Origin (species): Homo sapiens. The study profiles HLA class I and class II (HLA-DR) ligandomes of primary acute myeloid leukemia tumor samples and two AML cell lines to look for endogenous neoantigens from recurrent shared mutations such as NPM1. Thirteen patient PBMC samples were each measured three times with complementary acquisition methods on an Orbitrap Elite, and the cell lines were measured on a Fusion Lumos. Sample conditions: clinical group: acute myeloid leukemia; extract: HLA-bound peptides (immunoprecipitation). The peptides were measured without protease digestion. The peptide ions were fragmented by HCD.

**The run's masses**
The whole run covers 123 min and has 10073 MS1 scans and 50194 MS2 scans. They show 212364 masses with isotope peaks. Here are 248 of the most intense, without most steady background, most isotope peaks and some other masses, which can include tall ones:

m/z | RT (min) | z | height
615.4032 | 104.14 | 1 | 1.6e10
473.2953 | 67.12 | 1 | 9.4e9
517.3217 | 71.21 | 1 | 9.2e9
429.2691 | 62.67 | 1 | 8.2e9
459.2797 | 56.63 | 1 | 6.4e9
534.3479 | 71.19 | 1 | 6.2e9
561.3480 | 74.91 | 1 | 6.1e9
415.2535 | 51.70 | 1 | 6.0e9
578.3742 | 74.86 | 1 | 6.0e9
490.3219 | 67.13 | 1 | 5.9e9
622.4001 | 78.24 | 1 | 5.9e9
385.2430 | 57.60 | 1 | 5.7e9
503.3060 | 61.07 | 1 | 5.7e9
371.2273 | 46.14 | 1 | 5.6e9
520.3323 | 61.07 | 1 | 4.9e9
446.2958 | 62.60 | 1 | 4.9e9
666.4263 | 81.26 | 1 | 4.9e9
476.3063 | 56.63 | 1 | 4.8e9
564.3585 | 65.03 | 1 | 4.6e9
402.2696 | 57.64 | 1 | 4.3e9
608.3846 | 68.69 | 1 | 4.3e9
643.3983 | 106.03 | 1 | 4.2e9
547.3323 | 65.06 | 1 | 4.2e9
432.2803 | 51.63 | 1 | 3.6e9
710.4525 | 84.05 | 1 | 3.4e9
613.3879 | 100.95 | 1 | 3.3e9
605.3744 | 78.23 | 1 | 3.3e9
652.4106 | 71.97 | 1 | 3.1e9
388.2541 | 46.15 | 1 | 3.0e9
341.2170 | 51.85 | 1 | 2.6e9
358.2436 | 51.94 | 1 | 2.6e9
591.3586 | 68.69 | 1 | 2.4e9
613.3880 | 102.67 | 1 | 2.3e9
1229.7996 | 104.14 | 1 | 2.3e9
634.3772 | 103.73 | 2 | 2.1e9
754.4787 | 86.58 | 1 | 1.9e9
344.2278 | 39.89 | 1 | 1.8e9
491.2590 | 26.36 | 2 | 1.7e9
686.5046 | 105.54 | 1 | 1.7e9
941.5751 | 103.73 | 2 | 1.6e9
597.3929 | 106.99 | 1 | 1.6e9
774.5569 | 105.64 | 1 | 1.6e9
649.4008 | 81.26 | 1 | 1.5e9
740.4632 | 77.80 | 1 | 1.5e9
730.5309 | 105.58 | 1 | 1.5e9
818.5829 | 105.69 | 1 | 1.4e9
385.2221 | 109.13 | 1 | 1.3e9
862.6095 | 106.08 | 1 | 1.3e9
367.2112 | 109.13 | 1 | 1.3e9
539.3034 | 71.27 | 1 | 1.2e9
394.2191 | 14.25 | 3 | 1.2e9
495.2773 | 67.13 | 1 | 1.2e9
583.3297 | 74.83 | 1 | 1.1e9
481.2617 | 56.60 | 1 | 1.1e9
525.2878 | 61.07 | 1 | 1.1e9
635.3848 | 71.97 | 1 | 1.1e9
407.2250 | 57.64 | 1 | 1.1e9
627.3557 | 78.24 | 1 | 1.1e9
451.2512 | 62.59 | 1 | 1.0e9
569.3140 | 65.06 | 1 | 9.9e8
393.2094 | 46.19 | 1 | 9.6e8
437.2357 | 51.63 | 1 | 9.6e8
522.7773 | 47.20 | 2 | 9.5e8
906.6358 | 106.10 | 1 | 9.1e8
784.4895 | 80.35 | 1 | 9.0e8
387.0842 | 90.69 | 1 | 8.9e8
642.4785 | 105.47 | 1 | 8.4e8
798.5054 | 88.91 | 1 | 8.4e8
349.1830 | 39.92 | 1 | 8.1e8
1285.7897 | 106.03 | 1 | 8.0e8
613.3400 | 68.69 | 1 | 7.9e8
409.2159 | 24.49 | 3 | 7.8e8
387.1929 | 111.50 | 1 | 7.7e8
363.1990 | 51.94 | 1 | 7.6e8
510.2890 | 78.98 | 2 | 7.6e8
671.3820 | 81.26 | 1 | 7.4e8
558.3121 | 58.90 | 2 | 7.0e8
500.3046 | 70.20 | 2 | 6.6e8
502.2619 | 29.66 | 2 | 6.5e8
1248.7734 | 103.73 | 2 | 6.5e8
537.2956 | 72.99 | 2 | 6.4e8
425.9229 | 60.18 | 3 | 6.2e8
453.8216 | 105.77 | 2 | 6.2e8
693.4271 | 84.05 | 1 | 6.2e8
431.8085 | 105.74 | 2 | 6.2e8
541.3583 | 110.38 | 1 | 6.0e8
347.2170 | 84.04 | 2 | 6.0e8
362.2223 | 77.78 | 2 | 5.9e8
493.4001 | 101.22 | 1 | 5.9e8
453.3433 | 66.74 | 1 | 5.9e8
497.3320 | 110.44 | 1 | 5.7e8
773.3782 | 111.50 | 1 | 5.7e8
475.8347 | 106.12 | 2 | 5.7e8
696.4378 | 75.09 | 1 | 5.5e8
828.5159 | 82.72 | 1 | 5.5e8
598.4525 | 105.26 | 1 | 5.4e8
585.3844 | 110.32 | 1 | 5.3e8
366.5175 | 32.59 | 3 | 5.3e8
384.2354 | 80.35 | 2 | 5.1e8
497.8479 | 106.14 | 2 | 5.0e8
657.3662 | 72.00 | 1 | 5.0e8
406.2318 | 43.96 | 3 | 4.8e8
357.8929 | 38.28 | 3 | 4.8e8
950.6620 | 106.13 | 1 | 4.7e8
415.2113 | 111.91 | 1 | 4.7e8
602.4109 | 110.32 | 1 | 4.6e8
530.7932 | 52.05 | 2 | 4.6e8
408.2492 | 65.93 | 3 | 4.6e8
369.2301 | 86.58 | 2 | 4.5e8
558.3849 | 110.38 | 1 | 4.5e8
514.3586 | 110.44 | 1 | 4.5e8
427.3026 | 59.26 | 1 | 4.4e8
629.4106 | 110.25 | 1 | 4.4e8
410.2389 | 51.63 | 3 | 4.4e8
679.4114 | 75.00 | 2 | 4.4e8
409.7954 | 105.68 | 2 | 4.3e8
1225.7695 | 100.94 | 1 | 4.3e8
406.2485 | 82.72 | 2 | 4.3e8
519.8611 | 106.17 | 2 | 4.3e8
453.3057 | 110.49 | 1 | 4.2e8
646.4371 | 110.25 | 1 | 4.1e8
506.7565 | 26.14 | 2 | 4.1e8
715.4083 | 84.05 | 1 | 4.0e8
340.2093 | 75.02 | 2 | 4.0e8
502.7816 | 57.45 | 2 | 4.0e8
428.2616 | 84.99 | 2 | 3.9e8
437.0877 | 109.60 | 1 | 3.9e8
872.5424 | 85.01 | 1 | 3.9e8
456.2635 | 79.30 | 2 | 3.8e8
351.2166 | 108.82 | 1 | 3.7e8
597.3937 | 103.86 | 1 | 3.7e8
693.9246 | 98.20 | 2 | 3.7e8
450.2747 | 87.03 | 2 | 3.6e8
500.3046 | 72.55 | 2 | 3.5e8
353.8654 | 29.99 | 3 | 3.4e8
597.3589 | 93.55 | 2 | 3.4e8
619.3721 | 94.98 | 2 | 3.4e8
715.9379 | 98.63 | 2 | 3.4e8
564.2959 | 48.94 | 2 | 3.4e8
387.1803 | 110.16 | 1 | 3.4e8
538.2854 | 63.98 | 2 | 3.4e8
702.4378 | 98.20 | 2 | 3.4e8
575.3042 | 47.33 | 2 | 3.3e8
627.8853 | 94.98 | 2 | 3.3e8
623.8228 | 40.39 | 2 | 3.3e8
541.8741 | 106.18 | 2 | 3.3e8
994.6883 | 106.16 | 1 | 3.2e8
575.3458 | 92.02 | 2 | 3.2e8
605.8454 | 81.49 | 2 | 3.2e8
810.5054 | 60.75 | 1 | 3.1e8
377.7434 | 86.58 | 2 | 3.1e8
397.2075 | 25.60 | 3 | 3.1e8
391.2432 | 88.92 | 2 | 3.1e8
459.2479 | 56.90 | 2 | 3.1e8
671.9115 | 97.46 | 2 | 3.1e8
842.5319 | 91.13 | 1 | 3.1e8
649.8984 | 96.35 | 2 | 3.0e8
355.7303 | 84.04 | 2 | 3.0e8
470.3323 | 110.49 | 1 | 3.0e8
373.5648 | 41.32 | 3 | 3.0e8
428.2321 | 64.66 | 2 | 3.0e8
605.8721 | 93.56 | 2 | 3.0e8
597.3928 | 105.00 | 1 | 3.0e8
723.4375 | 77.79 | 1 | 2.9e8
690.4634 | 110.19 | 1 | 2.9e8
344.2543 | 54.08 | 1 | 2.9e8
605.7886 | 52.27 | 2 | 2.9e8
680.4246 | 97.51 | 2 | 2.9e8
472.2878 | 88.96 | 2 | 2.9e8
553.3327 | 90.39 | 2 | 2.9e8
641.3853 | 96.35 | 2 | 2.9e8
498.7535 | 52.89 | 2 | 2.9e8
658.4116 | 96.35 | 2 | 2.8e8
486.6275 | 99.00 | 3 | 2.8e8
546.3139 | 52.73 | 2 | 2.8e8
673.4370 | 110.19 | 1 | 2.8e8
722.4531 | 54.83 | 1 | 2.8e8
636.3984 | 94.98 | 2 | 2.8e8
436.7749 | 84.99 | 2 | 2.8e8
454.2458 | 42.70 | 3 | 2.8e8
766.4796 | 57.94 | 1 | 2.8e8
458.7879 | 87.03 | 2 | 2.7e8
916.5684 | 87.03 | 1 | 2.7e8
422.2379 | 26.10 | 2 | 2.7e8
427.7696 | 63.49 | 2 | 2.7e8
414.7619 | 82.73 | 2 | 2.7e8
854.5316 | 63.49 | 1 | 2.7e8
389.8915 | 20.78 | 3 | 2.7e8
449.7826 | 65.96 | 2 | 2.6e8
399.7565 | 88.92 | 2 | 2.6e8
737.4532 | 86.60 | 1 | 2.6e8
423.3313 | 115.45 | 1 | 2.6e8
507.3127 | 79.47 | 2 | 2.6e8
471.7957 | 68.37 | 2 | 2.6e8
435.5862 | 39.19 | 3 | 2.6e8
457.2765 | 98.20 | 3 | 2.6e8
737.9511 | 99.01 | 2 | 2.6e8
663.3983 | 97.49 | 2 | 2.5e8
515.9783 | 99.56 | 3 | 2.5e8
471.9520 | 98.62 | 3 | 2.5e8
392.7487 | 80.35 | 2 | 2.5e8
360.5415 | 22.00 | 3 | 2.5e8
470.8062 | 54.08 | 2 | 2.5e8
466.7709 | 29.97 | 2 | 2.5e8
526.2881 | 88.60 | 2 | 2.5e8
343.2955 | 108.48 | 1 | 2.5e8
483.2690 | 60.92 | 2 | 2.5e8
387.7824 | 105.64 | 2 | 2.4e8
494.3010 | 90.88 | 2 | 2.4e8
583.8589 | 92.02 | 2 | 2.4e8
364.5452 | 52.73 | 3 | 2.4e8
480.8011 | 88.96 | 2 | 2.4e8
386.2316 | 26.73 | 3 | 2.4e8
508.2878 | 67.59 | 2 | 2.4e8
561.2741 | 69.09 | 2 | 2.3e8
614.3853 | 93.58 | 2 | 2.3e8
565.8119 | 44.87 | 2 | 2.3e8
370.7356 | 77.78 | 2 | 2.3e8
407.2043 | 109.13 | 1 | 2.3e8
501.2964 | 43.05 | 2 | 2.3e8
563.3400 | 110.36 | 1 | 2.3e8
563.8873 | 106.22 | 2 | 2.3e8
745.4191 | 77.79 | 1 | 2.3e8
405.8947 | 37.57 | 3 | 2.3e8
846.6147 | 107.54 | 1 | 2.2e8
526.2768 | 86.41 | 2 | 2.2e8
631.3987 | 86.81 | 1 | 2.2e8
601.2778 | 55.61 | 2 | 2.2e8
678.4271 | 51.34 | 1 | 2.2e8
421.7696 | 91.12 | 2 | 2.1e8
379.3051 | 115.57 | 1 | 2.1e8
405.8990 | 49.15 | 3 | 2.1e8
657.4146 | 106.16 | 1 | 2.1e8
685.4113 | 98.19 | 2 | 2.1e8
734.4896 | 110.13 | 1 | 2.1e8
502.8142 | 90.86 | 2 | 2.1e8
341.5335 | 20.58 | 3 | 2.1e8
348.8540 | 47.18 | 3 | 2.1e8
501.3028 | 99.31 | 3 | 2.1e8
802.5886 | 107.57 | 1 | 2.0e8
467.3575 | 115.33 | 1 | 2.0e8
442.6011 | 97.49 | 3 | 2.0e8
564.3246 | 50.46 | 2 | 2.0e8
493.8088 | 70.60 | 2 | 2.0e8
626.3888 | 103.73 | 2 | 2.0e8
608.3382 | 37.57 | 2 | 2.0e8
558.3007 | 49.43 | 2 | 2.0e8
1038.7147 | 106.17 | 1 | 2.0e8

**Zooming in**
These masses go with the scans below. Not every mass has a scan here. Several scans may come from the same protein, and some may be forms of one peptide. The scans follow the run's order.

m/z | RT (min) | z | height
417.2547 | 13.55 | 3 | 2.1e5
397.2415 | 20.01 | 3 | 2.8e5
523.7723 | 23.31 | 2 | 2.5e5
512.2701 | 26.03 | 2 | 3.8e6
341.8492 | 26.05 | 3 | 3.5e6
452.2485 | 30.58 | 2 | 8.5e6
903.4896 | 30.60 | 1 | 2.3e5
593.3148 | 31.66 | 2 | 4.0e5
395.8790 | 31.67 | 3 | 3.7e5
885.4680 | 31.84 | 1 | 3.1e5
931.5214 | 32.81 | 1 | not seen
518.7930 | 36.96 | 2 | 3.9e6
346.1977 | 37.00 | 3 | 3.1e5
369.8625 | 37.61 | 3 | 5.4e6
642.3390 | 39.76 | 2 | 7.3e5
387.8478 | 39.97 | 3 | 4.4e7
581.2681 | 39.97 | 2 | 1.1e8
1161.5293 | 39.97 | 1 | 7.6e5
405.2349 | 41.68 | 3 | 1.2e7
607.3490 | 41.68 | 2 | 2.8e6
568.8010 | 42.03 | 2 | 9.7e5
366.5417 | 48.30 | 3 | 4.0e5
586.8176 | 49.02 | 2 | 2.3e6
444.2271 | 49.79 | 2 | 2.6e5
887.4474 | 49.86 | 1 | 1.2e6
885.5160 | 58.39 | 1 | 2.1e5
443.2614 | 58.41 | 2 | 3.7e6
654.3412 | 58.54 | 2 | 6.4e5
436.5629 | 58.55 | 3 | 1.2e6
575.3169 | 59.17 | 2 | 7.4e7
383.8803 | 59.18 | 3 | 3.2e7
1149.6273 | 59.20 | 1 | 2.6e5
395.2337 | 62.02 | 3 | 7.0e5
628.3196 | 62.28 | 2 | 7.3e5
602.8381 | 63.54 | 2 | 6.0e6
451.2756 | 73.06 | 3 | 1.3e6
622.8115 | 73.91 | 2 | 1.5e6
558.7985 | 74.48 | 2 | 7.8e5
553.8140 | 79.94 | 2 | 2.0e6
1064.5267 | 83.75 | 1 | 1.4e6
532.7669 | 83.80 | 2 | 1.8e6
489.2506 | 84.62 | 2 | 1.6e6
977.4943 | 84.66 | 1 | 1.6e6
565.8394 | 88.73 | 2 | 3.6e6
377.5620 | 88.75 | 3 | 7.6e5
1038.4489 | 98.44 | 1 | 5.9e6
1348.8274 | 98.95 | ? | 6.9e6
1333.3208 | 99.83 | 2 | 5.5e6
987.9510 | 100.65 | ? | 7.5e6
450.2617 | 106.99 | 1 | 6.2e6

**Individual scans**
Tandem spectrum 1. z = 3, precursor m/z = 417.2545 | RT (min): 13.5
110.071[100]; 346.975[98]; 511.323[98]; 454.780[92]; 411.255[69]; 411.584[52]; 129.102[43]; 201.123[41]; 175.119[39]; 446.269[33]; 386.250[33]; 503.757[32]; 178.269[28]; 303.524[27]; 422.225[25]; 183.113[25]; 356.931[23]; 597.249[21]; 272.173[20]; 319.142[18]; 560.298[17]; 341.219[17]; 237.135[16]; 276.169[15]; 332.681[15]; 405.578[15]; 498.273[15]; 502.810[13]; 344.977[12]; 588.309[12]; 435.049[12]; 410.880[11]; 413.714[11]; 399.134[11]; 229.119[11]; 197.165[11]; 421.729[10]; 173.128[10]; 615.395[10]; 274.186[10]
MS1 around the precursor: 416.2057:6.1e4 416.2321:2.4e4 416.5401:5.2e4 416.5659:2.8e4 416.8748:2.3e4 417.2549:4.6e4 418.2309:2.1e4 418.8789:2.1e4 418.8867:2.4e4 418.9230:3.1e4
Possible identities:
#1 EVIHRKALQR - confident, 99%
Protein: Paired amphipathic helix protein Sin3a (SIN3A, Q96ST3)
Peak annotations: immonium H (110.071), y8 2+ (511.323), y7 2+ (454.780), p-H2O 3+ (411.255), p-NH3 3+ (411.584), a2 (201.123), y1 (175.119), y7-NH3 2+ (446.269), y6 2+ (386.250), y7 3+ (303.524), y8 3+ (341.219), y8-NH3 2+ (502.810), b2 (229.119), y5 (615.395)

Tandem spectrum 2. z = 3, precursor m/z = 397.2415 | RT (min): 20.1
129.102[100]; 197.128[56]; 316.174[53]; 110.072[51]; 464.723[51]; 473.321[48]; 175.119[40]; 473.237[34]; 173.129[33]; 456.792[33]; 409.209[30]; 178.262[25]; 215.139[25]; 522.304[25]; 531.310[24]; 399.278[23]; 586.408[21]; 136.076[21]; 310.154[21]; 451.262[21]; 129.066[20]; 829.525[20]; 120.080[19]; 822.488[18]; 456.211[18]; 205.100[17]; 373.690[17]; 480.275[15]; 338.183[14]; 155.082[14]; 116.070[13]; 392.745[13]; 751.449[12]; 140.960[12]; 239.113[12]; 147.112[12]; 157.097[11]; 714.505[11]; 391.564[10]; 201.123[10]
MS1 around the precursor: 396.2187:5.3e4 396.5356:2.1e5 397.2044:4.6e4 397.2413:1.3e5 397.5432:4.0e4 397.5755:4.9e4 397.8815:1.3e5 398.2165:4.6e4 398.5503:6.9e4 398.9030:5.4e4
Possible identities:
#1 KTMDKIIRGK - confident, 99%
Protein: Ribosomal protein S6 kinase beta-2 (RPS6KB2, Q9UBS0)
Peak annotations: y1-H2O (129.102), y4 (473.321), b9 2+ (522.304), y9 2+ (531.310), y5 (586.408), y7 (829.525), y1 (147.112), y6 (714.505), p-NH3 3+ (391.564)

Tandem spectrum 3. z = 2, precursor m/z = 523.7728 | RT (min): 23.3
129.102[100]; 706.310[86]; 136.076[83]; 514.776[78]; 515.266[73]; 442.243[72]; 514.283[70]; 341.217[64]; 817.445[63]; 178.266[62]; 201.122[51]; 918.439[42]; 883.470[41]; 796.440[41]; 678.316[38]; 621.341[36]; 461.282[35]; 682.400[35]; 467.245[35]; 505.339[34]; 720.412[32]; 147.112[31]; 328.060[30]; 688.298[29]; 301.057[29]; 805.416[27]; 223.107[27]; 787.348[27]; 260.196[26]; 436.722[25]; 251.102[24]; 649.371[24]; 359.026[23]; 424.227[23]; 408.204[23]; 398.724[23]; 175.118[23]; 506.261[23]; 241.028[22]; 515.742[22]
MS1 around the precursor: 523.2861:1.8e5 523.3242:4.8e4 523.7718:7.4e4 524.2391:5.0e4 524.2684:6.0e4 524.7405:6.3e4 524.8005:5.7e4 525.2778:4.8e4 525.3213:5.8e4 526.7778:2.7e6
Possible identities:
#1 YSNHRELK - confident, 99%
Protein: Polypyrimidine tract-binding protein 3 (PTBP3, O95758)
Peak annotations: y1-H2O (129.102), immonium Y (136.076), p-NH3 2+ (515.266), y7 2+ (442.243), y7 (883.470), y6 (796.440), y5 (682.400), y1 (147.112), a2 (223.107), b6 (787.348), y2 (260.196), b2 (251.102), y6 2+ (398.724)

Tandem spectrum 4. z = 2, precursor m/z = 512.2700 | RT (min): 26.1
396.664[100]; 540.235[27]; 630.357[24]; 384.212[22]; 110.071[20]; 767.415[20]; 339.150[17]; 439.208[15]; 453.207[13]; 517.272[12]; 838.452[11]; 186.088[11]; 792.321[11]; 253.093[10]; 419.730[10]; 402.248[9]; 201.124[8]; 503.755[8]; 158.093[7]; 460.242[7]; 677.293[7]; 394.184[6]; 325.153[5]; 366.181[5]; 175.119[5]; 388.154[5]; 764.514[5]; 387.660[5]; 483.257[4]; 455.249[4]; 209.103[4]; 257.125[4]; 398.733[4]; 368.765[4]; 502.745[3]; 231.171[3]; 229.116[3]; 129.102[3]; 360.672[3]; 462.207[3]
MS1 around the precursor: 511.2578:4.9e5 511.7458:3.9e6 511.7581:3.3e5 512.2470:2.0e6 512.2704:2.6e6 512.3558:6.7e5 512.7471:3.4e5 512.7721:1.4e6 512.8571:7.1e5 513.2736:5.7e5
Possible identities:
#1 NAAHLDVQR - confident, 99%
Protein: tRNA pseudouridine synthase-like 1 (PUSL1, Q8N0Z8)
Peak annotations: y5 (630.357), y6 2+ (384.212), immonium H (110.071), y6 (767.415), y4 (517.272), y7 (838.452), b2 (186.088), y7 2+ (419.730), y3 (402.248), p-NH3 2+ (503.755), a2 (158.093), b4 (394.184), y1 (175.119), y8 2+ (455.249), b3 (257.125)

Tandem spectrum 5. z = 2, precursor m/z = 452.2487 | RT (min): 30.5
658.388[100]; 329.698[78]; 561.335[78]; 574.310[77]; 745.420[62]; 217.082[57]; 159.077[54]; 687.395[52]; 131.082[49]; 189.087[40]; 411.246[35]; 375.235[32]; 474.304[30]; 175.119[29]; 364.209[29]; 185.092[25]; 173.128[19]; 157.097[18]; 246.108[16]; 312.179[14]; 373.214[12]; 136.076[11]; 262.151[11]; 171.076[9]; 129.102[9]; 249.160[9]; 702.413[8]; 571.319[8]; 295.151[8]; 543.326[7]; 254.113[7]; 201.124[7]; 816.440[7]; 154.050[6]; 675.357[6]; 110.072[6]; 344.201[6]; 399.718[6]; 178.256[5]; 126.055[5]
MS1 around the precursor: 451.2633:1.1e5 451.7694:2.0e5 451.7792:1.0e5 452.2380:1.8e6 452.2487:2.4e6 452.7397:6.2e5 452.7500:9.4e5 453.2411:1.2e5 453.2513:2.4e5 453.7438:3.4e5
Possible identities:
#1 SASPSVISR - confident, 99%
Protein: Uncharacterized protein KIAA1958 (KIAA1958, Q8N8K9)
Peak annotations: y6 (658.388), y6 2+ (329.698), y5 (561.335), y7 (745.420), b2 (159.077), a2 (131.082), y3 (375.235), y4 (474.304), y1 (175.119), y7-H2O 2+ (364.209), SP internal (185.092), IS-CO internal (173.128), SP-CO internal (157.097), b3 (246.108), y7 2+ (373.214), y2 (262.151), y5-H2O (543.326), IS internal (201.124)

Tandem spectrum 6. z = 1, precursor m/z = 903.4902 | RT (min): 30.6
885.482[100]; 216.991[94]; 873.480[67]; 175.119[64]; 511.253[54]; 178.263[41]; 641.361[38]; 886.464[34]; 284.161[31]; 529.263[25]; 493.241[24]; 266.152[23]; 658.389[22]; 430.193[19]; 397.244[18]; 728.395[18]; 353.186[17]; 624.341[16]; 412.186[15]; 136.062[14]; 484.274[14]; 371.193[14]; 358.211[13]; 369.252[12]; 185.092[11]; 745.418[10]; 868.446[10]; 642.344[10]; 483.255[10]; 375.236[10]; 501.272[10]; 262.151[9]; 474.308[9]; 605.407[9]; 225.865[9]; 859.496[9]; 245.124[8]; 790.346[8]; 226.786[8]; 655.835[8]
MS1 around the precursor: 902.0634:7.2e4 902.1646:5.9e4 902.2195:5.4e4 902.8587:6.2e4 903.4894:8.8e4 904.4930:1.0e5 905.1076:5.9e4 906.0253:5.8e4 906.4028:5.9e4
The same neutral mass as scan 5, at another charge and at about the same time. Shared peaks include scan 5's y1, y2, y3, y4, y6 and y7.
Possible identities:
#1 SASPSVISR - confident, 99%
Protein: Uncharacterized protein KIAA1958 (KIAA1958, Q8N8K9)
Peak annotations: p-H2O (885.482), y1 (175.119), b6-H2O (511.253), y6-NH3 (641.361), p-NH3 (886.464), PSV internal (284.161), b6 (529.263), PSV-H2O internal (266.152), y6 (658.389), b5 (430.193), PSVI internal (397.244), y7-NH3 (728.395), b7-H2O (624.341), b5-H2O (412.186), PSVIS internal (484.274), SPSV internal (371.193), SP internal (185.092), y7 (745.418), b7 (642.344), y3 (375.236), y2 (262.151), y4 (474.308)

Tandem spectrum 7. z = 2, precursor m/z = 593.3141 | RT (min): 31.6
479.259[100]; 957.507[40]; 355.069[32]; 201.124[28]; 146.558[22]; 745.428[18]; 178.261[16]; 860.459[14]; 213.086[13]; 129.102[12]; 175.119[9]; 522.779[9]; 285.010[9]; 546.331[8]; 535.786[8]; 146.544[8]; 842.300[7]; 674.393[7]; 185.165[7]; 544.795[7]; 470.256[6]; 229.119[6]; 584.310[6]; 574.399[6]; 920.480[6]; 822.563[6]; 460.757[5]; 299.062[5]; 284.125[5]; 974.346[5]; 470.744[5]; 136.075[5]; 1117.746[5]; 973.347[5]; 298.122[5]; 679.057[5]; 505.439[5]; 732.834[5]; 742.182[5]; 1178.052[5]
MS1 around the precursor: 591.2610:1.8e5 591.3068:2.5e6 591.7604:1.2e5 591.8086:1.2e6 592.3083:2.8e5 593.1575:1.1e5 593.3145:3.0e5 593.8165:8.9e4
Possible identities:
#1 DLPDAQTAAKR - confident, 98%
Protein: Regulator of G-protein signaling 10 (RGS10, O43665)
Peak annotations: y9 2+ (479.259), y9 (957.507), a2 (201.124), y7 (745.428), y8 (860.459), PD internal (213.086), y1 (175.119), y5 (546.331), y6 (674.393), y9-H2O 2+ (470.256), b2 (229.119), p-H2O 2+ (584.310), PDA internal (284.125), y9-NH3 2+ (470.744)

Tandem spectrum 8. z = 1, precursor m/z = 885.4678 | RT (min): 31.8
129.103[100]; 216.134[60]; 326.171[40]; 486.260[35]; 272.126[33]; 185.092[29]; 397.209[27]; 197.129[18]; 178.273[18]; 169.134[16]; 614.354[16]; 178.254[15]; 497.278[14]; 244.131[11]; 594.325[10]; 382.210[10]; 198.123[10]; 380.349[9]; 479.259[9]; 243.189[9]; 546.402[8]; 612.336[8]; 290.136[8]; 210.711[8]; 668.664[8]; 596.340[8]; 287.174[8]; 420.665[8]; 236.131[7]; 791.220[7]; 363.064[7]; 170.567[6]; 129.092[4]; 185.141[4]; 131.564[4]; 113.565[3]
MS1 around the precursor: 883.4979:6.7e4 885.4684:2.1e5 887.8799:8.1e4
Possible identities:
#1 (+42.01)-AASKPVEAA - confident, 99%
Protein: Mitochondrial import receptor subunit TOM70 (TOMM70, O94826)
Peak annotations: PVE internal (326.171), y5 (486.260), b3 (272.126), b2 (185.092), PVEA internal (397.209), y6 (614.354), b5 (497.278), a3 (244.131), b4-H2O (382.210), b5-H2O (479.259), y3 (290.136), b6 (596.340), ASK internal (287.174)

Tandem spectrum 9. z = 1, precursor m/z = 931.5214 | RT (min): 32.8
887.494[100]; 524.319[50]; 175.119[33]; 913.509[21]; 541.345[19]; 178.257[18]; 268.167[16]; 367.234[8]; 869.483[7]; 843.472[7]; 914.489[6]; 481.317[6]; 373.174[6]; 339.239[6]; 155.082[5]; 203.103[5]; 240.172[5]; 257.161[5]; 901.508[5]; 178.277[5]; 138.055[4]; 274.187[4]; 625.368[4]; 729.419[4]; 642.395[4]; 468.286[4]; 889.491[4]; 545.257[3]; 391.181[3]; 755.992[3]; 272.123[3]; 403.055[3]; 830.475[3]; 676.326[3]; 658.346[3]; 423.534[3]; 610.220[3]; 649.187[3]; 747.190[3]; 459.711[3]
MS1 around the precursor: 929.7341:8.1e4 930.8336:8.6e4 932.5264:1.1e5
Possible identities:
#1 TTSTPGIVR - confident, 99%
Protein: INO80 complex subunit C (INO80C, Q6PI98)
Peak annotations: y5-NH3 (524.319), y1 (175.119), p-H2O (913.509), y5 (541.345), PGI internal (268.167), PGIV internal (367.234), p-NH3 (914.489), b4-H2O (373.174), PG internal (155.082), b2 (203.103), y2 (274.187), y6-NH3 (625.368), y7 (729.419), y6 (642.395), b6 (545.257), b4 (391.181), y8 (830.475), b7 (658.346)

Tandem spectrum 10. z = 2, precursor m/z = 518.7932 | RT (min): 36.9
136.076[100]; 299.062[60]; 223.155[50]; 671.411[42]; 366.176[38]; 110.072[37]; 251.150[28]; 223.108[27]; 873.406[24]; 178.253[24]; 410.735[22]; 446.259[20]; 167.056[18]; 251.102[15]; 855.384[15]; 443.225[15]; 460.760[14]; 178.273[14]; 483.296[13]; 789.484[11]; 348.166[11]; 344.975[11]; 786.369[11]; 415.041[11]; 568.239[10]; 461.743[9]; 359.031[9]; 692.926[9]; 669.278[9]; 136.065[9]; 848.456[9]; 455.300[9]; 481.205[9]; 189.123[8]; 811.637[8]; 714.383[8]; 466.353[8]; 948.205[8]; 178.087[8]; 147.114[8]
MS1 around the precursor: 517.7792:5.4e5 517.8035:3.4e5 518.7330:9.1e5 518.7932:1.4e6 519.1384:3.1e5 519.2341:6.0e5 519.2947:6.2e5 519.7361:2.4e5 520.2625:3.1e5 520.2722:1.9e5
Possible identities:
#1 HIDPKTGVAV - fairly confident, 90%
Protein: Nuclear pore membrane glycoprotein 210 (NUP210, Q8TEM1)
Peak annotations: a2 (223.155), y7 (671.411), b3 (366.176), immonium H (110.072), b2 (251.150), y5 (446.259), b3-H2O (348.166), b8 (848.456), y2 (189.123)

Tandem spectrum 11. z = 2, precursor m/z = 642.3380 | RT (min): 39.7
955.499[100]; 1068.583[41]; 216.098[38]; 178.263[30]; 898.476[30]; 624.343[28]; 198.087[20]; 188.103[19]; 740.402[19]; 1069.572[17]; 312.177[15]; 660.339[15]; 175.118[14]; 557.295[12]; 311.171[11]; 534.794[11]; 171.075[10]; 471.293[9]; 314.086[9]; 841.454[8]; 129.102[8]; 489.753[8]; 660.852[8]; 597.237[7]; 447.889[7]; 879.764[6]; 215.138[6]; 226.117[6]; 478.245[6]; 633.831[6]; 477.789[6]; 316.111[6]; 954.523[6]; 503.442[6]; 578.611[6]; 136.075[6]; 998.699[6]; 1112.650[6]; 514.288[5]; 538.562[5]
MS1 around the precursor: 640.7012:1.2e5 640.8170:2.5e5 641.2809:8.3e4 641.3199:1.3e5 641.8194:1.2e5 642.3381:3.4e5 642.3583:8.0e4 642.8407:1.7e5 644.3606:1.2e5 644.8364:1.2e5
Possible identities:
#1 NTLGGTSEVIHR - confident, 99%
Protein: Paired amphipathic helix protein Sin3a (SIN3A, Q96ST3)
Peak annotations: y9 (955.499), y10 (1068.583), b2 (216.098), y8 (898.476), b2-H2O (198.087), a2 (188.103), y6 (740.402), y2 (312.177), y1 (175.118), b3-H2O (311.171), y10 2+ (534.794), y7 (841.454), TL internal (215.138), y9 2+ (478.245), p-NH3 2+ (633.831)

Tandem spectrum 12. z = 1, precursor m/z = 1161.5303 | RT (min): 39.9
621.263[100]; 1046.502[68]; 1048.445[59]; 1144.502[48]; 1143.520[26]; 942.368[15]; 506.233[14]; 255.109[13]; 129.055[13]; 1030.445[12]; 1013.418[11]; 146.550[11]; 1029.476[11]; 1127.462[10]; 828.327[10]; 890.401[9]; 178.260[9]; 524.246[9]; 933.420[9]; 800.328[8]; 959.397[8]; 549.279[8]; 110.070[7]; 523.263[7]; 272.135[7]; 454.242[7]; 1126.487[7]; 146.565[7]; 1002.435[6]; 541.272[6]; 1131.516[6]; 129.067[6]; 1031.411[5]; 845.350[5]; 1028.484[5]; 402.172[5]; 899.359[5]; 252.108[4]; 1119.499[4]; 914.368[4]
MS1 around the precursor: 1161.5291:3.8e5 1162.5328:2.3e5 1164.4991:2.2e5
Possible identities:
#1 DRFSDSHNAL - confident, 99%
Protein: Nuclear pore membrane glycoprotein 210 (NUP210, Q8TEM1)
Peak annotations: b5 (621.263), y9 (1046.502), p-NH3 (1144.502), p-H2O (1143.520), b8-NH3 (942.368), b4 (506.233), y9-NH3 (1029.476), b7-NH3 (828.327), y8 (890.401), y5-NH3 (524.246), b8 (959.397), immonium H (110.070), y5-H2O (523.263), b2 (272.135), y4 (454.242), y5 (541.272), b7 (845.350), y9-H2O (1028.484), HN internal (252.108)

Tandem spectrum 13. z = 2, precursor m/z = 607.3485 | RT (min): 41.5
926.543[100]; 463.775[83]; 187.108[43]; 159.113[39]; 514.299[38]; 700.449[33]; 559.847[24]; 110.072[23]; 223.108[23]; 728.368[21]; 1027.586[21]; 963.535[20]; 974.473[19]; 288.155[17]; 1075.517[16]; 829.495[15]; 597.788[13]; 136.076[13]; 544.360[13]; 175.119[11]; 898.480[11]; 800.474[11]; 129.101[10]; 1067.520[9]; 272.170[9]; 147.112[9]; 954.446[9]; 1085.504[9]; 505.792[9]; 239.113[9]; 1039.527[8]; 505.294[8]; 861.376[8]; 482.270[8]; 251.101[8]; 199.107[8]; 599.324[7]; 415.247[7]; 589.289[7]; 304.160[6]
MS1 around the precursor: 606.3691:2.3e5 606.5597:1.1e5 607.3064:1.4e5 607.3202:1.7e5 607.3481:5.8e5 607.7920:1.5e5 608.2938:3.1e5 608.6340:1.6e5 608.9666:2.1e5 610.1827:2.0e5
Possible identities:
#1 SVTPEGVIKQR - confident, 99%
Protein: Rap guanine nucleotide exchange factor 6 (RAPGEF6, Q8TEU7) (or a close relative)
Peak annotations: y8 (926.543), y8 2+ (463.775), b2 (187.108), a2 (159.113), y9 2+ (514.299), y6 (700.449), y9 (1027.586), b3 (288.155), y7 (829.495), y4 (544.360), y1 (175.119), y9-NH3 2+ (505.792), y9-H2O 2+ (505.294), TP internal (199.107), y7 2+ (415.247)

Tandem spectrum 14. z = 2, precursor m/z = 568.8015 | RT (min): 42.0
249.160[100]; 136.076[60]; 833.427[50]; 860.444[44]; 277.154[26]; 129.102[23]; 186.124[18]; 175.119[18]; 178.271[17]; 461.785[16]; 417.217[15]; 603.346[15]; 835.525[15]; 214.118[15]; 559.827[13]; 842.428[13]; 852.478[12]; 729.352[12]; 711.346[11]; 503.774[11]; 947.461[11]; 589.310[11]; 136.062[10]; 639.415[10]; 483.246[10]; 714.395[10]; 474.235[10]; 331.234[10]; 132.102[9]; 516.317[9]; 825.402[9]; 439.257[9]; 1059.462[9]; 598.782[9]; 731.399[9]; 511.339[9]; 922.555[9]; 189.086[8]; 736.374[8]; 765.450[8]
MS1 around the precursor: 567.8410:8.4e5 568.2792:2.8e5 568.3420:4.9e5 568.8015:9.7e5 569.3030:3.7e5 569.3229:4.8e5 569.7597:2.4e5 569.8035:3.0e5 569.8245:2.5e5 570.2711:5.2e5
Possible identities:
#1 YIEQGNTKAL - fairly confident, 85%
#2 LYEQVSERL - doubtful, 15%
The evidence is split between these peptides.
Protein: Exosome complex component RRP41 (EXOSC4, Q9NPD3)
Peak annotations (top candidate): a2 (249.160), immonium Y (136.076), y8 (860.444), b2 (277.154), y6 (603.346), y8-H2O (842.428), y3 (331.234), y1 (132.102), y7 (731.399)

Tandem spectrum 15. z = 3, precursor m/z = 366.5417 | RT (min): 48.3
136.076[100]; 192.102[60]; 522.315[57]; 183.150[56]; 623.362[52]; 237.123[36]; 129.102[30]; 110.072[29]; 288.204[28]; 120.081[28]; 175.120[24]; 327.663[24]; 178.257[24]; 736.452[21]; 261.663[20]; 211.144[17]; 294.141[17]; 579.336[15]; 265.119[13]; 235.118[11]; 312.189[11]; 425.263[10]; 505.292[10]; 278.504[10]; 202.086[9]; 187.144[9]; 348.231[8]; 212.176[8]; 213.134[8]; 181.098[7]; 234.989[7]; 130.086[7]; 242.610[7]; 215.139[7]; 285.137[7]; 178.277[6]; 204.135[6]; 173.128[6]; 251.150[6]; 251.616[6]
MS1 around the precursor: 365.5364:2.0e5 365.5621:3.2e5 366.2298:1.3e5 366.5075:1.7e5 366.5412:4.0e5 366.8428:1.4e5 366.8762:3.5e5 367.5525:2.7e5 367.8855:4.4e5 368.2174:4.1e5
Possible identities:
#1 YTPITPHLR - confident, 99%
Protein: Polypyrimidine tract-binding protein 3 (PTBP3, O95758)
Peak annotations: immonium Y (136.076), y4 (522.315), PI-CO internal (183.150), y5 (623.362), a2 (237.123), immonium H (110.072), y2 (288.204), y1 (175.120), y6 (736.452), y4 2+ (261.663), PI internal (211.144), b2 (265.119), PH internal (235.118), y5 2+ (312.189), y3 (425.263), y4-NH3 (505.292), y7 3+ (278.504), IT-CO internal (187.144), y3 2+ (213.134), IT internal (215.139), HL internal (251.150)

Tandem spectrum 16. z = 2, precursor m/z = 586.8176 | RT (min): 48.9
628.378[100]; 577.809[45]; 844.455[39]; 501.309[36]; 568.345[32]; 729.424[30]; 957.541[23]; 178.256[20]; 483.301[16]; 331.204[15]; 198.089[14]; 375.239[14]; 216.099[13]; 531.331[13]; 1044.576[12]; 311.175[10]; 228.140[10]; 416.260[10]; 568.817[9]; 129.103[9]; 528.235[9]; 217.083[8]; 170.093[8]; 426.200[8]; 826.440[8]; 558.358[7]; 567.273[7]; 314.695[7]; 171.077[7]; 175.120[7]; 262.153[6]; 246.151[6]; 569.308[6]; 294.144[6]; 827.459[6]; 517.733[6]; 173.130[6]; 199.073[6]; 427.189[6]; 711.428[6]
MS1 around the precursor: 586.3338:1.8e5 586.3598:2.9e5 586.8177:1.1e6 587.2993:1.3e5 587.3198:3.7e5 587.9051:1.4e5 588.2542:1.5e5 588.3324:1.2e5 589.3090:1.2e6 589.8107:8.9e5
Possible identities:
#1 QSIDTPGVISR - confident, 99%
Protein: Paired amphipathic helix protein Sin3a (SIN3A, Q96ST3)
Peak annotations: y6 (628.378), p-H2O 2+ (577.809), y8 (844.455), y7 (729.424), y9 (957.541), b2-H2O (198.089), y3 (375.239), b2 (216.099), y5 (531.331), y10 (1044.576), b3-H2O (311.175), b5-NH3 (528.235), DT internal (217.083), b4-H2O (426.200), y8-H2O (826.440), y6 2+ (314.695), y1 (175.120), y2 (262.153), b2-NH3 (199.073), b4-NH3 (427.189), y7-H2O (711.428)

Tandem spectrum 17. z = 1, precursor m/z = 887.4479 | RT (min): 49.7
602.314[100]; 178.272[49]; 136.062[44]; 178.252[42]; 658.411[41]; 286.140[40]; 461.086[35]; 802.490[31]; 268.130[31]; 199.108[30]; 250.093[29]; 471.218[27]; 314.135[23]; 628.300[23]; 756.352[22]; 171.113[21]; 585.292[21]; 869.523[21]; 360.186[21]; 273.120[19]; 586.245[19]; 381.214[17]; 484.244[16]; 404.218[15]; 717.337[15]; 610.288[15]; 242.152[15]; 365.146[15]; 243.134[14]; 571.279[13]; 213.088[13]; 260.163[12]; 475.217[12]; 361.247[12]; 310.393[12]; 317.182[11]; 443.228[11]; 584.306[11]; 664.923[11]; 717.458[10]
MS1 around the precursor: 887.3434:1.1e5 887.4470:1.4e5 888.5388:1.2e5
Possible identities:
#1 AVDPTSGQL - confident, 99%
Protein: Nuclear pore membrane glycoprotein 210 (NUP210, Q8TEM1)
Peak annotations: y6 (602.314), b3 (286.140), PTSGQ internal (471.218), DPT internal (314.135), b7 (628.300), b8 (756.352), b2 (171.113), y6-NH3 (585.292), SGQ internal (273.120), b5 (484.244), y4 (404.218), y7 (717.337), b7-H2O (610.288), y2-H2O (242.152), b6 (571.279), y2 (260.163), y3 (317.182), y6-H2O (584.306)

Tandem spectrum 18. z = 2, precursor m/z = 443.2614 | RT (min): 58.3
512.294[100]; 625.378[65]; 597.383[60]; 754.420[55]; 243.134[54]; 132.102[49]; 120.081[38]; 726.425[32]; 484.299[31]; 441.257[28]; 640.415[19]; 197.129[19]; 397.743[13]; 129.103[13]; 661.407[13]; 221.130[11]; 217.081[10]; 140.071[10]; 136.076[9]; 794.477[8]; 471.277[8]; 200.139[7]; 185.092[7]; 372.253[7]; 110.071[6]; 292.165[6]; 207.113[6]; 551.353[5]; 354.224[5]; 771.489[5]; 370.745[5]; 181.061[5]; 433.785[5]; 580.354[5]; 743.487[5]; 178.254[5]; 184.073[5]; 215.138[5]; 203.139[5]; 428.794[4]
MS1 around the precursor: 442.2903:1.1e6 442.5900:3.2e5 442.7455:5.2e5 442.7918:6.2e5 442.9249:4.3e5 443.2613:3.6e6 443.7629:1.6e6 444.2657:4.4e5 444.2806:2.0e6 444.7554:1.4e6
Possible identities:
#1 RVGQALEL - fairly confident, 90%
Protein: Nuclear pore membrane glycoprotein 210 (NUP210, Q8TEM1)
Peak annotations: b5 (512.294), b6 (625.378), a6 (597.383), b7 (754.420), y2-H2O (243.134), y1 (132.102), a7 (726.425), a5 (484.299), b4 (441.257), b4 2+ (221.130)

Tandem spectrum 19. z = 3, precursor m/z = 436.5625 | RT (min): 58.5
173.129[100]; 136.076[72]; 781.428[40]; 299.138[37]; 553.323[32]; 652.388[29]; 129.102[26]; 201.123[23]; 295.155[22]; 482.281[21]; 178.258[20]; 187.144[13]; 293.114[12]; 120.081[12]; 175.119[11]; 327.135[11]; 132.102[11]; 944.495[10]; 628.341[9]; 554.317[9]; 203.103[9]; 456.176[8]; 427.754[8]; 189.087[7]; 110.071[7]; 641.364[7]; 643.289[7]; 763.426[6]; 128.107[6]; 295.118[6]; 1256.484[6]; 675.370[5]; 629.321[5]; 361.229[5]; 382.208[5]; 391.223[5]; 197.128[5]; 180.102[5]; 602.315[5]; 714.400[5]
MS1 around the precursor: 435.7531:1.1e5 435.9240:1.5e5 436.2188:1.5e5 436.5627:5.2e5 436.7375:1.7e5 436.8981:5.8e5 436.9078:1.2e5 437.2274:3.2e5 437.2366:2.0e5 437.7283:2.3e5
Possible identities:
#1 TVYYEVAGHLR - confident, 99%
Protein: Nuclear pore membrane glycoprotein 210 (NUP210, Q8TEM1)
Peak annotations: a2 (173.129), immonium Y (136.076), y7 (781.428), YY-CO internal (299.138), y5 (553.323), y6 (652.388), b2 (201.123), y4 (482.281), YE internal (293.114), y1 (175.119), YY internal (327.135), y8 (944.495), YYE internal (456.176), immonium H (110.071), y7-H2O (763.426), y7-H2O 2+ (382.208), y7 2+ (391.223)

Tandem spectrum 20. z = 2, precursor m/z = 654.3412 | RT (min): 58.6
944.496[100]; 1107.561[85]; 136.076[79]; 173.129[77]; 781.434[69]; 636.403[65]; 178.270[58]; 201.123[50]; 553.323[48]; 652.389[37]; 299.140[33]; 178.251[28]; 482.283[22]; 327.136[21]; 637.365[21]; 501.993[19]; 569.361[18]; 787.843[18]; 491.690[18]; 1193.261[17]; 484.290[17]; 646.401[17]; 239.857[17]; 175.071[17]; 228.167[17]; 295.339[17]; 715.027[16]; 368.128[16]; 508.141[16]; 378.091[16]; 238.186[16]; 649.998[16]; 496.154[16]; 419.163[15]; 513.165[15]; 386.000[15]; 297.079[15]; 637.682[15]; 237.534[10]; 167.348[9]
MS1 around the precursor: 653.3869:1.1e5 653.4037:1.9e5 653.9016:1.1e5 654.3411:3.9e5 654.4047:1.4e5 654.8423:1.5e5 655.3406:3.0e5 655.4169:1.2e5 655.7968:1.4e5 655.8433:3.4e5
The same neutral mass as scan 19, in a different charge state and at about the same time. Shared peaks include that scan's b2, y4, y5, y6, y7 and y8.
Possible identities:
#1 TVYYEVAGHLR - confident, 99%
Protein: Nuclear pore membrane glycoprotein 210 (NUP210, Q8TEM1)
Peak annotations: y8 (944.496), y9 (1107.561), immonium Y (136.076), a2 (173.129), y7 (781.434), b2 (201.123), y5 (553.323), y6 (652.389), YY-CO internal (299.140), y4 (482.283), YY internal (327.136)

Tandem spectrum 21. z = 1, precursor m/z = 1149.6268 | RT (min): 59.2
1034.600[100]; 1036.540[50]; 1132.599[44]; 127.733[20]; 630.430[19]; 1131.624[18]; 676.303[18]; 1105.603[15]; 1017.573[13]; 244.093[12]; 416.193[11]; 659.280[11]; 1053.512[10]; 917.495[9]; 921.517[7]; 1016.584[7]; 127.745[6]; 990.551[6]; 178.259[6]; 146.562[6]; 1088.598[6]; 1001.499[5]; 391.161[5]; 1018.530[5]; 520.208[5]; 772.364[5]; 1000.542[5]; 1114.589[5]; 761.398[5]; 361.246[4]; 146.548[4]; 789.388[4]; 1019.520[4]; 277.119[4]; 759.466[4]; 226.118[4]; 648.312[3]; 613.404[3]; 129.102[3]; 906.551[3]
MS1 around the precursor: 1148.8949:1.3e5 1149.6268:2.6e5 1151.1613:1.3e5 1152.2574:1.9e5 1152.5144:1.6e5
Possible identities:
#1 DQFERIKTL - confident, 99%
Protein: cAMP-dependent protein kinase catalytic subunit alpha (PRKACA, P17612)
Peak annotations: y8 (1034.600), p-NH3 (1132.599), y5 (630.430), p-H2O (1131.624), b5 (676.303), y8-NH3 (1017.573), b2 (244.093), b5-NH3 (659.280), b7 (917.495), y8-H2O (1016.584), b8-NH3 (1001.499), b3 (391.161), b8 (1018.530), b4 (520.208), b6-NH3 (772.364), a6 (761.398), y3 (361.246), b6 (789.388), FE internal (277.119), y6 (759.466), a5 (648.312), y5-NH3 (613.404), y7 (906.551)

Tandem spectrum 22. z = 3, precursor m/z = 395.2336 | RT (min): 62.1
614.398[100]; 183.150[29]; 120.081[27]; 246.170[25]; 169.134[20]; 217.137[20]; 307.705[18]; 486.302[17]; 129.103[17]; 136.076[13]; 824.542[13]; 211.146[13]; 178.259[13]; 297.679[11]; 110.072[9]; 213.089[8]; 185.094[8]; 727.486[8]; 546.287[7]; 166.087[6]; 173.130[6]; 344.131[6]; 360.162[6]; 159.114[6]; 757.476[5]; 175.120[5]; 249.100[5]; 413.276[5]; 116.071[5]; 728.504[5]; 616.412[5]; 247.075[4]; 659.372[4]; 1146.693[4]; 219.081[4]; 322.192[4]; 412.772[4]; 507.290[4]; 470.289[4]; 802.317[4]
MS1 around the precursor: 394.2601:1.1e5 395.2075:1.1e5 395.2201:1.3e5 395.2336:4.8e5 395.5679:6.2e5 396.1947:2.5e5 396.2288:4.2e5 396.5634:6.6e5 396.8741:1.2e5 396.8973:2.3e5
Possible identities:
#1 IMDPLPLRTK - fairly confident, 90%
Protein: Aryl hydrocarbon receptor (AHR, P35869)
Peak annotations: y5 (614.398), a2 (217.137), y5 2+ (307.705), y1-H2O (129.103), y7 (824.542), y6 (727.486), MDP internal (344.131), b3 (360.162), y2-NH3 2+ (116.071), y7 2+ (412.772), y8 2+ (470.289)

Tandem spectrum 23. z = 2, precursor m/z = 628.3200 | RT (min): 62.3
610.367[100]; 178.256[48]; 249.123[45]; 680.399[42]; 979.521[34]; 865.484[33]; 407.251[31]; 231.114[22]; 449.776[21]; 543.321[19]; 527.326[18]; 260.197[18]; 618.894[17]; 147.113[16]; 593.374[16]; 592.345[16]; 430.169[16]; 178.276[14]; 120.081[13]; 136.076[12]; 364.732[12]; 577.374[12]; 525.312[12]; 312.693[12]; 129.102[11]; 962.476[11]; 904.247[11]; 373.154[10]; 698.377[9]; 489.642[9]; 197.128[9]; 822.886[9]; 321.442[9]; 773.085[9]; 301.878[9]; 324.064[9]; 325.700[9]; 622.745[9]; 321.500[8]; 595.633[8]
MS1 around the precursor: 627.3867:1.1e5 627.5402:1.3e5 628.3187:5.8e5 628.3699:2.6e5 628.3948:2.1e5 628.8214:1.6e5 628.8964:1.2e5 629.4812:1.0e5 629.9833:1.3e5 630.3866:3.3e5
Possible identities:
#1 EFNGQSGYLLK - confident, 99%
Protein: 1-phosphatidylinositol 4,5-bisphosphate phosphodiesterase beta-2 (PLCB2, Q00722)
Peak annotations: a2 (249.123), y6 (680.399), y9 (979.521), y8 (865.484), y2 (260.197), y1 (147.113), y5 (593.374), b4-H2O (430.169), immonium F (120.081), immonium Y (136.076), y1-H2O (129.102), b3-H2O (373.154)

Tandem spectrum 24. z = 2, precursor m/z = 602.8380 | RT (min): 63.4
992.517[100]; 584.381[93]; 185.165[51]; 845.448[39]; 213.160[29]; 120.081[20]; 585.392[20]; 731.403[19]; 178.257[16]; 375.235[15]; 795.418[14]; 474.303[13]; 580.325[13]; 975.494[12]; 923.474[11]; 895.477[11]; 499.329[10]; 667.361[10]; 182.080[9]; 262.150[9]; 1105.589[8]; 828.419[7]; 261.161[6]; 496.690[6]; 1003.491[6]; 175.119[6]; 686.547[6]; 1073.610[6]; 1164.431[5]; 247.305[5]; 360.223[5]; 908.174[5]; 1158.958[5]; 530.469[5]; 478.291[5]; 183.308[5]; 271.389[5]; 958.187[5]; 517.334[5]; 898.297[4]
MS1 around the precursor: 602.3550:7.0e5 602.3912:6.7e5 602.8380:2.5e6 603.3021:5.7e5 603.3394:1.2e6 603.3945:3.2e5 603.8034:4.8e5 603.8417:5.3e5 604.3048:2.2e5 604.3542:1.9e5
Possible identities:
#1 VIFNQEVISR - confident, 99%
Protein: Paired amphipathic helix protein Sin3a (SIN3A, Q96ST3)
Peak annotations: y8 (992.517), a2 (185.165), y7 (845.448), b2 (213.160), immonium F (120.081), y6 (731.403), y3 (375.235), y4 (474.303), y8-NH3 (975.494), y2 (262.150), y9 (1105.589), y7-NH3 (828.419), IF internal (261.161), y1 (175.119), b3 (360.223)

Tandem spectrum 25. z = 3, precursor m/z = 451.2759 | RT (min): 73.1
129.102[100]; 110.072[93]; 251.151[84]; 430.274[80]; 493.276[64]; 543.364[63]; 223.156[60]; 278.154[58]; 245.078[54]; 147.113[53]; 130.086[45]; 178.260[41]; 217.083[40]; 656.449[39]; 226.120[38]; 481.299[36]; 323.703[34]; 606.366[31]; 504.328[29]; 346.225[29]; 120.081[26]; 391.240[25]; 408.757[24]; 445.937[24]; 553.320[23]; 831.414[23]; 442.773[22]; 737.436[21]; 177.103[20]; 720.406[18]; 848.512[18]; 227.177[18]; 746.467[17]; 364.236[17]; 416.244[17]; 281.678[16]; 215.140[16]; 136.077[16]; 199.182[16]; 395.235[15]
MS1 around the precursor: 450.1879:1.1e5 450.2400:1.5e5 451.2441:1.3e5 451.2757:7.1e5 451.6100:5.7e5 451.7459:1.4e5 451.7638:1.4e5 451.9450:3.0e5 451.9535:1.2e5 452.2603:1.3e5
Possible identities:
#1 HLLELNKLIMK - confident, 99%
Protein: Centromere protein H (CENPH, Q9H3R5)
Peak annotations: y1-H2O (129.102), immonium H (110.072), b2 (251.151), y7 2+ (430.274), b4 (493.276), a2 (223.156), y2 (278.154), y1 (147.113), y1-NH3 (130.086), b8 2+ (481.299), b5 (606.366), y4 (504.328), b3-H2O (346.225), y3 (391.240), b6 (720.406), b7 (848.512), LL internal (227.177), y6 (746.467), b3 (364.236), b7-NH3 2+ (416.244), LL-CO internal (199.182)

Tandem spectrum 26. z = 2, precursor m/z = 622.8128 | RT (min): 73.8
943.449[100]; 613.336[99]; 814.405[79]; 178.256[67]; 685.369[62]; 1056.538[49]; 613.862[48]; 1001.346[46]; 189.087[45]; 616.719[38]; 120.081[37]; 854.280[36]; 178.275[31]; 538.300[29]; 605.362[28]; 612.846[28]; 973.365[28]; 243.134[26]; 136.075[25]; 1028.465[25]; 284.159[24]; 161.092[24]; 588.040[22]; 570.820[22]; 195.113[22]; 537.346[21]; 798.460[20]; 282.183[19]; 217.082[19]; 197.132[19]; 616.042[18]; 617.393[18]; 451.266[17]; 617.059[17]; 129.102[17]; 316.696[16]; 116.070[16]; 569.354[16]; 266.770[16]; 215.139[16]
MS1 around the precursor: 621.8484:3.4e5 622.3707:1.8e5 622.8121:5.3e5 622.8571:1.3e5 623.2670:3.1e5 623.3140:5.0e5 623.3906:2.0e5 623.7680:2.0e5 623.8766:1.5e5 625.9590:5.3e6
Possible identities:
#1 STIEEFSYIR - confident, 99%
Protein: INO80 complex subunit C (INO80C, Q6PI98)
Peak annotations: y7 (943.449), y6 (814.405), y5 (685.369), y8 (1056.538), b2 (189.087), immonium F (120.081), y4 (538.300), immonium Y (136.075), b3-H2O (284.159), a2 (161.092), y3 (451.266)

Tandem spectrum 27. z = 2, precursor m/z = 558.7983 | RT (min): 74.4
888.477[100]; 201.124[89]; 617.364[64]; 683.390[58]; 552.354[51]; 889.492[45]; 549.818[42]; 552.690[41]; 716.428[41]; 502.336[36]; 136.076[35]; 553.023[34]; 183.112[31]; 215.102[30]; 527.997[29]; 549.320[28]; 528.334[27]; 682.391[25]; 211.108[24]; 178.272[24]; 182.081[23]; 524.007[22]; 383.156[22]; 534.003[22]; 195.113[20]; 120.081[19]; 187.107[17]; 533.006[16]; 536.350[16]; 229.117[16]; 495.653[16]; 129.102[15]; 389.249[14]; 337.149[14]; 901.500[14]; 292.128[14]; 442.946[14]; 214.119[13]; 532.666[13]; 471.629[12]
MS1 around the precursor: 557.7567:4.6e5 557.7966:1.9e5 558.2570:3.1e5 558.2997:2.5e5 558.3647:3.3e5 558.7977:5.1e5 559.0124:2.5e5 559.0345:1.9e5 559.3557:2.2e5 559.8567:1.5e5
Possible identities:
#1 EVGDVDLTRL - confident, 99%
Protein: Rap guanine nucleotide exchange factor 6 (RAPGEF6, Q8TEU7)
Peak annotations: y8 (888.477), a2 (201.124), y5 (617.364), y6 (716.428), y4 (502.336), b2-H2O (211.108), b4-H2O (383.156), b2 (229.117), y3 (389.249)

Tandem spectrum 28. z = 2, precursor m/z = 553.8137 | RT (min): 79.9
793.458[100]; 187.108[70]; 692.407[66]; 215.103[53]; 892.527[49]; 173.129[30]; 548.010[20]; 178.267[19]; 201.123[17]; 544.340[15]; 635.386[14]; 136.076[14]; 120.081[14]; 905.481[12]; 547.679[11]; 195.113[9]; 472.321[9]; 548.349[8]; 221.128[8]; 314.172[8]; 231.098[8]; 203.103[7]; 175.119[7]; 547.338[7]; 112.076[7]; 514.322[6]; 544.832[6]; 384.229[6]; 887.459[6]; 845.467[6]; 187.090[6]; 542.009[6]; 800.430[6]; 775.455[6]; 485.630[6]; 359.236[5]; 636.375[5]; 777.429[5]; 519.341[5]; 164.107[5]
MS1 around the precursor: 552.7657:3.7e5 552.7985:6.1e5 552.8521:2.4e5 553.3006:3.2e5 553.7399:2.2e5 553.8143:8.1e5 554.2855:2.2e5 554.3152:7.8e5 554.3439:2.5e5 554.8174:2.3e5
Possible identities:
#1 DVVTGYLALR - confident, 99%
Protein: INO80 complex subunit C (INO80C, Q6PI98)
Peak annotations: y7 (793.458), a2 (187.108), y6 (692.407), b2 (215.103), y8 (892.527), VT-CO internal (173.129), VT internal (201.123), y5 (635.386), immonium Y (136.076), y4 (472.321), b3 (314.172), y1 (175.119), y7-H2O (775.455), y3 (359.236)

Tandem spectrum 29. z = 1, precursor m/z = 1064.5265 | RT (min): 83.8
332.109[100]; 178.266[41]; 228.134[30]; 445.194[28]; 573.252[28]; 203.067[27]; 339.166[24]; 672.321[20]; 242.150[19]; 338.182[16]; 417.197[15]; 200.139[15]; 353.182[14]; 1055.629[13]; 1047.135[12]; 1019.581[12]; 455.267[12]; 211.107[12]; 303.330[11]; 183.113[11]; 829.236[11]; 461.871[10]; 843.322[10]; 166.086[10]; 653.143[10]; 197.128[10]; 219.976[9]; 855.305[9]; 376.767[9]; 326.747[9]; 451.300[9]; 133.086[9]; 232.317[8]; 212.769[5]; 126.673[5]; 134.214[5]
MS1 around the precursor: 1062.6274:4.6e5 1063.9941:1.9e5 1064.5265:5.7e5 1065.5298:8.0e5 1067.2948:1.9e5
Possible identities:
#1 SDEIQVQVF - confident, 99%
Protein: Nuclear pore membrane glycoprotein 210 (NUP210, Q8TEM1)
Peak annotations: b3 (332.109), b4 (445.194), b5 (573.252), b2 (203.067), b6 (672.321), a4 (417.197), y1 (166.086)

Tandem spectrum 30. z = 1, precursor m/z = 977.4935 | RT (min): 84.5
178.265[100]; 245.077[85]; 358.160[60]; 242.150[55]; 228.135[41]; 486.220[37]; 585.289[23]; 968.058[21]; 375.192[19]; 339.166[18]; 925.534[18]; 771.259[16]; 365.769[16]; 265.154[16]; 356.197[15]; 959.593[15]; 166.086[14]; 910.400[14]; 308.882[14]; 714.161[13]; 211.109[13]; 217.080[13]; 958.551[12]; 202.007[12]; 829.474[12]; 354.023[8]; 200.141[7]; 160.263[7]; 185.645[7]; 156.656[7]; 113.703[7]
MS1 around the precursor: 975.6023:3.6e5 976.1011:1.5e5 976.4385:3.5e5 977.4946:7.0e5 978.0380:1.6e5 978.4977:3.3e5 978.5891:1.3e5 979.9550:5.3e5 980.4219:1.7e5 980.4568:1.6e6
Relative to scan 29, the neutral mass is about 87.03 Da lighter. Shared peaks include that scan's y1. Shifted by that mass: that scan's b3 to 245.077 (b2 here), b4 to 358.160 (b3 here), b5 to 486.220 (b4 here), b6 to 585.289 (b5 here).
Possible identities:
#1 DEIQVQVF - confident, 99%
Protein: Nuclear pore membrane glycoprotein 210 (NUP210, Q8TEM1)
Peak annotations: b2 (245.077), b3 (358.160), b4 (486.220), b5 (585.289), y2 (265.154), y1 (166.086), a2 (217.080)

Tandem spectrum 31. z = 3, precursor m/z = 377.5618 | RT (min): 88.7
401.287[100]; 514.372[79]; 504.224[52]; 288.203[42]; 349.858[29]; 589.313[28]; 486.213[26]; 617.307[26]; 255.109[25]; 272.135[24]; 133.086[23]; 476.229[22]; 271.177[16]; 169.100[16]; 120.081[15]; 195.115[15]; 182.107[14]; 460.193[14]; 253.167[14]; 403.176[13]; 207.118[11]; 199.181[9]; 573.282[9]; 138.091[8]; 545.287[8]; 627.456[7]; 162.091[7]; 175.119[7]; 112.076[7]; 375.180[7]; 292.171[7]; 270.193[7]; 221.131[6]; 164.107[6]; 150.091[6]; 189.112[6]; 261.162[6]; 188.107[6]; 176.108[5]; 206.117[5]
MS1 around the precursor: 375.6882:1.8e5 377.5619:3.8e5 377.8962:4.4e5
Possible identities:
#1 DRMTLLLRL - confident, 99%
Protein: Centromere protein H (CENPH, Q9H3R5)
Peak annotations: y3 (401.287), y4 (514.372), b4 (504.224), y2 (288.203), a5 (589.313), b4-H2O (486.213), b5 (617.307), b2-NH3 (255.109), b2 (272.135), a4 (476.229), y2-NH3 (271.177), b3 (403.176), y5 (627.456), a3 (375.180), y2-H2O (270.193)

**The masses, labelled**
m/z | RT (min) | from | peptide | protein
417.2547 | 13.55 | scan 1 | EVIHRKALQR | SIN3A
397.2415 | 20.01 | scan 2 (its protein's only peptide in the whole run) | KTMDKIIRGK | RPS6KB2 (rests on one peptide)
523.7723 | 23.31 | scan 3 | YSNHRELK | PTBP3
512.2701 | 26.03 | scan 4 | NAAHLDVQR | PUSL1
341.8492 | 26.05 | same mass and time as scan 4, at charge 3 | NAAHLDVQR | PUSL1
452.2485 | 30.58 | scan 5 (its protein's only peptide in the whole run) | SASPSVISR | KIAA1958 (rests on one peptide)
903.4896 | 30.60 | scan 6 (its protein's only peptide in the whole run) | SASPSVISR | KIAA1958 (rests on one peptide)
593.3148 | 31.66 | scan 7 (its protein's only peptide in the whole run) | DLPDAQTAAKR | RGS10 (rests on one peptide)
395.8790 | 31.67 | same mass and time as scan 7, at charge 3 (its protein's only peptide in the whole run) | DLPDAQTAAKR | RGS10 (rests on one peptide)
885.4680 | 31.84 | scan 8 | (+42.01)-AASKPVEAA | TOMM70
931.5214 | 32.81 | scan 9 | TTSTPGIVR | INO80C
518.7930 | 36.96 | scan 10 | HIDPKTGVAV | NUP210
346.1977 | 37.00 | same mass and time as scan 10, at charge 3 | HIDPKTGVAV | NUP210
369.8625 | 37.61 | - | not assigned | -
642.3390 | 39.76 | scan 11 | NTLGGTSEVIHR | SIN3A
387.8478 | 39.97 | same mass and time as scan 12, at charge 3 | DRFSDSHNAL | NUP210
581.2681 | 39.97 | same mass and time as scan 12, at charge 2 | DRFSDSHNAL | NUP210
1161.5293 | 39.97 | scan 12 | DRFSDSHNAL | NUP210
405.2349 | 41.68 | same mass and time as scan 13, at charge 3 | SVTPEGVIKQR | RAPGEF6 (or a close relative)
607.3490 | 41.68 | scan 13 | SVTPEGVIKQR | RAPGEF6 (or a close relative)
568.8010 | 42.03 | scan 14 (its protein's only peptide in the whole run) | YIEQGNTKAL | EXOSC4 (rests on one peptide)
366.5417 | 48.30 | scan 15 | YTPITPHLR | PTBP3
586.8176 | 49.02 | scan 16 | QSIDTPGVISR | SIN3A
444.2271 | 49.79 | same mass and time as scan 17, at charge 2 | AVDPTSGQL | NUP210
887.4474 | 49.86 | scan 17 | AVDPTSGQL | NUP210
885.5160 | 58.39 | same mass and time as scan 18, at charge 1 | RVGQALEL | NUP210
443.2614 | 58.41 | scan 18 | RVGQALEL | NUP210
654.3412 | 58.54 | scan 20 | TVYYEVAGHLR | NUP210
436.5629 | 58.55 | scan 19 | TVYYEVAGHLR | NUP210
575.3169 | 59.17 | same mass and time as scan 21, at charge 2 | DQFERIKTL | PRKACA
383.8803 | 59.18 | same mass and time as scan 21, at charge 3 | DQFERIKTL | PRKACA
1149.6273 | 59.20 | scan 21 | DQFERIKTL | PRKACA
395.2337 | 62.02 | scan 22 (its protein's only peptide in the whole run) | IMDPLPLRTK | AHR (rests on one peptide)
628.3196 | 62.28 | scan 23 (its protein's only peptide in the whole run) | EFNGQSGYLLK | PLCB2 (rests on one peptide)
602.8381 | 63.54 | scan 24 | VIFNQEVISR | SIN3A
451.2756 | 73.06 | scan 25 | HLLELNKLIMK | CENPH
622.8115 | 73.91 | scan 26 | STIEEFSYIR | INO80C
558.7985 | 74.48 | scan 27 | EVGDVDLTRL | RAPGEF6
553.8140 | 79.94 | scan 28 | DVVTGYLALR | INO80C
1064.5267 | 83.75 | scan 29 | SDEIQVQVF | NUP210
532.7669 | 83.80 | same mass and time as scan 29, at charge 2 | SDEIQVQVF | NUP210
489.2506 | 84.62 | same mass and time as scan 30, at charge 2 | DEIQVQVF | NUP210
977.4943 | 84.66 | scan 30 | DEIQVQVF | NUP210
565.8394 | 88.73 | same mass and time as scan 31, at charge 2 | DRMTLLLRL | CENPH
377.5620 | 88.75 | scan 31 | DRMTLLLRL | CENPH
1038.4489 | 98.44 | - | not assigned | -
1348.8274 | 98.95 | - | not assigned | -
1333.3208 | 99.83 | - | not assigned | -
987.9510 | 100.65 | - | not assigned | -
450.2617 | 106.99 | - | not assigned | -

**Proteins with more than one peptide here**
- Scans 1, 11, 16 and 24: 4 peptides of Paired amphipathic helix protein Sin3a (SIN3A, Q96ST3). These scans cover residues 157-167, 488-497 and 655-671 of its 1273 residues.
- Scans 3 and 15: 2 peptides of Polypyrimidine tract-binding protein 3 (PTBP3, O95758). These scans cover residues 114-122 and 130-137 of its 552 residues.
- Scans 9, 26 and 28: 3 peptides of INO80 complex subunit C (INO80C, Q6PI98). These scans cover residues 10-18, 162-171 and 176-185 of its 192 residues.
- Scans 10, 12, 17, 18, 19, 20, 29 and 30: 7 peptides of Nuclear pore membrane glycoprotein 210 (NUP210, Q8TEM1). These scans cover residues 168-177, 548-555, 1259-1267, 1275-1283, 1517-1526 and 1534-1544 of its 1887 residues.
- Scans 13 and 27: 2 peptides of Rap guanine nucleotide exchange factor 6 (RAPGEF6, Q8TEU7). These scans cover residues 214-223 and 799-809 of its 1601 residues. 1 of the peptides could also come from a close relative.
- Scans 25 and 31: 2 peptides of Centromere protein H (CENPH, Q9H3R5). These scans cover residues 38-46 and 132-142 of its 247 residues.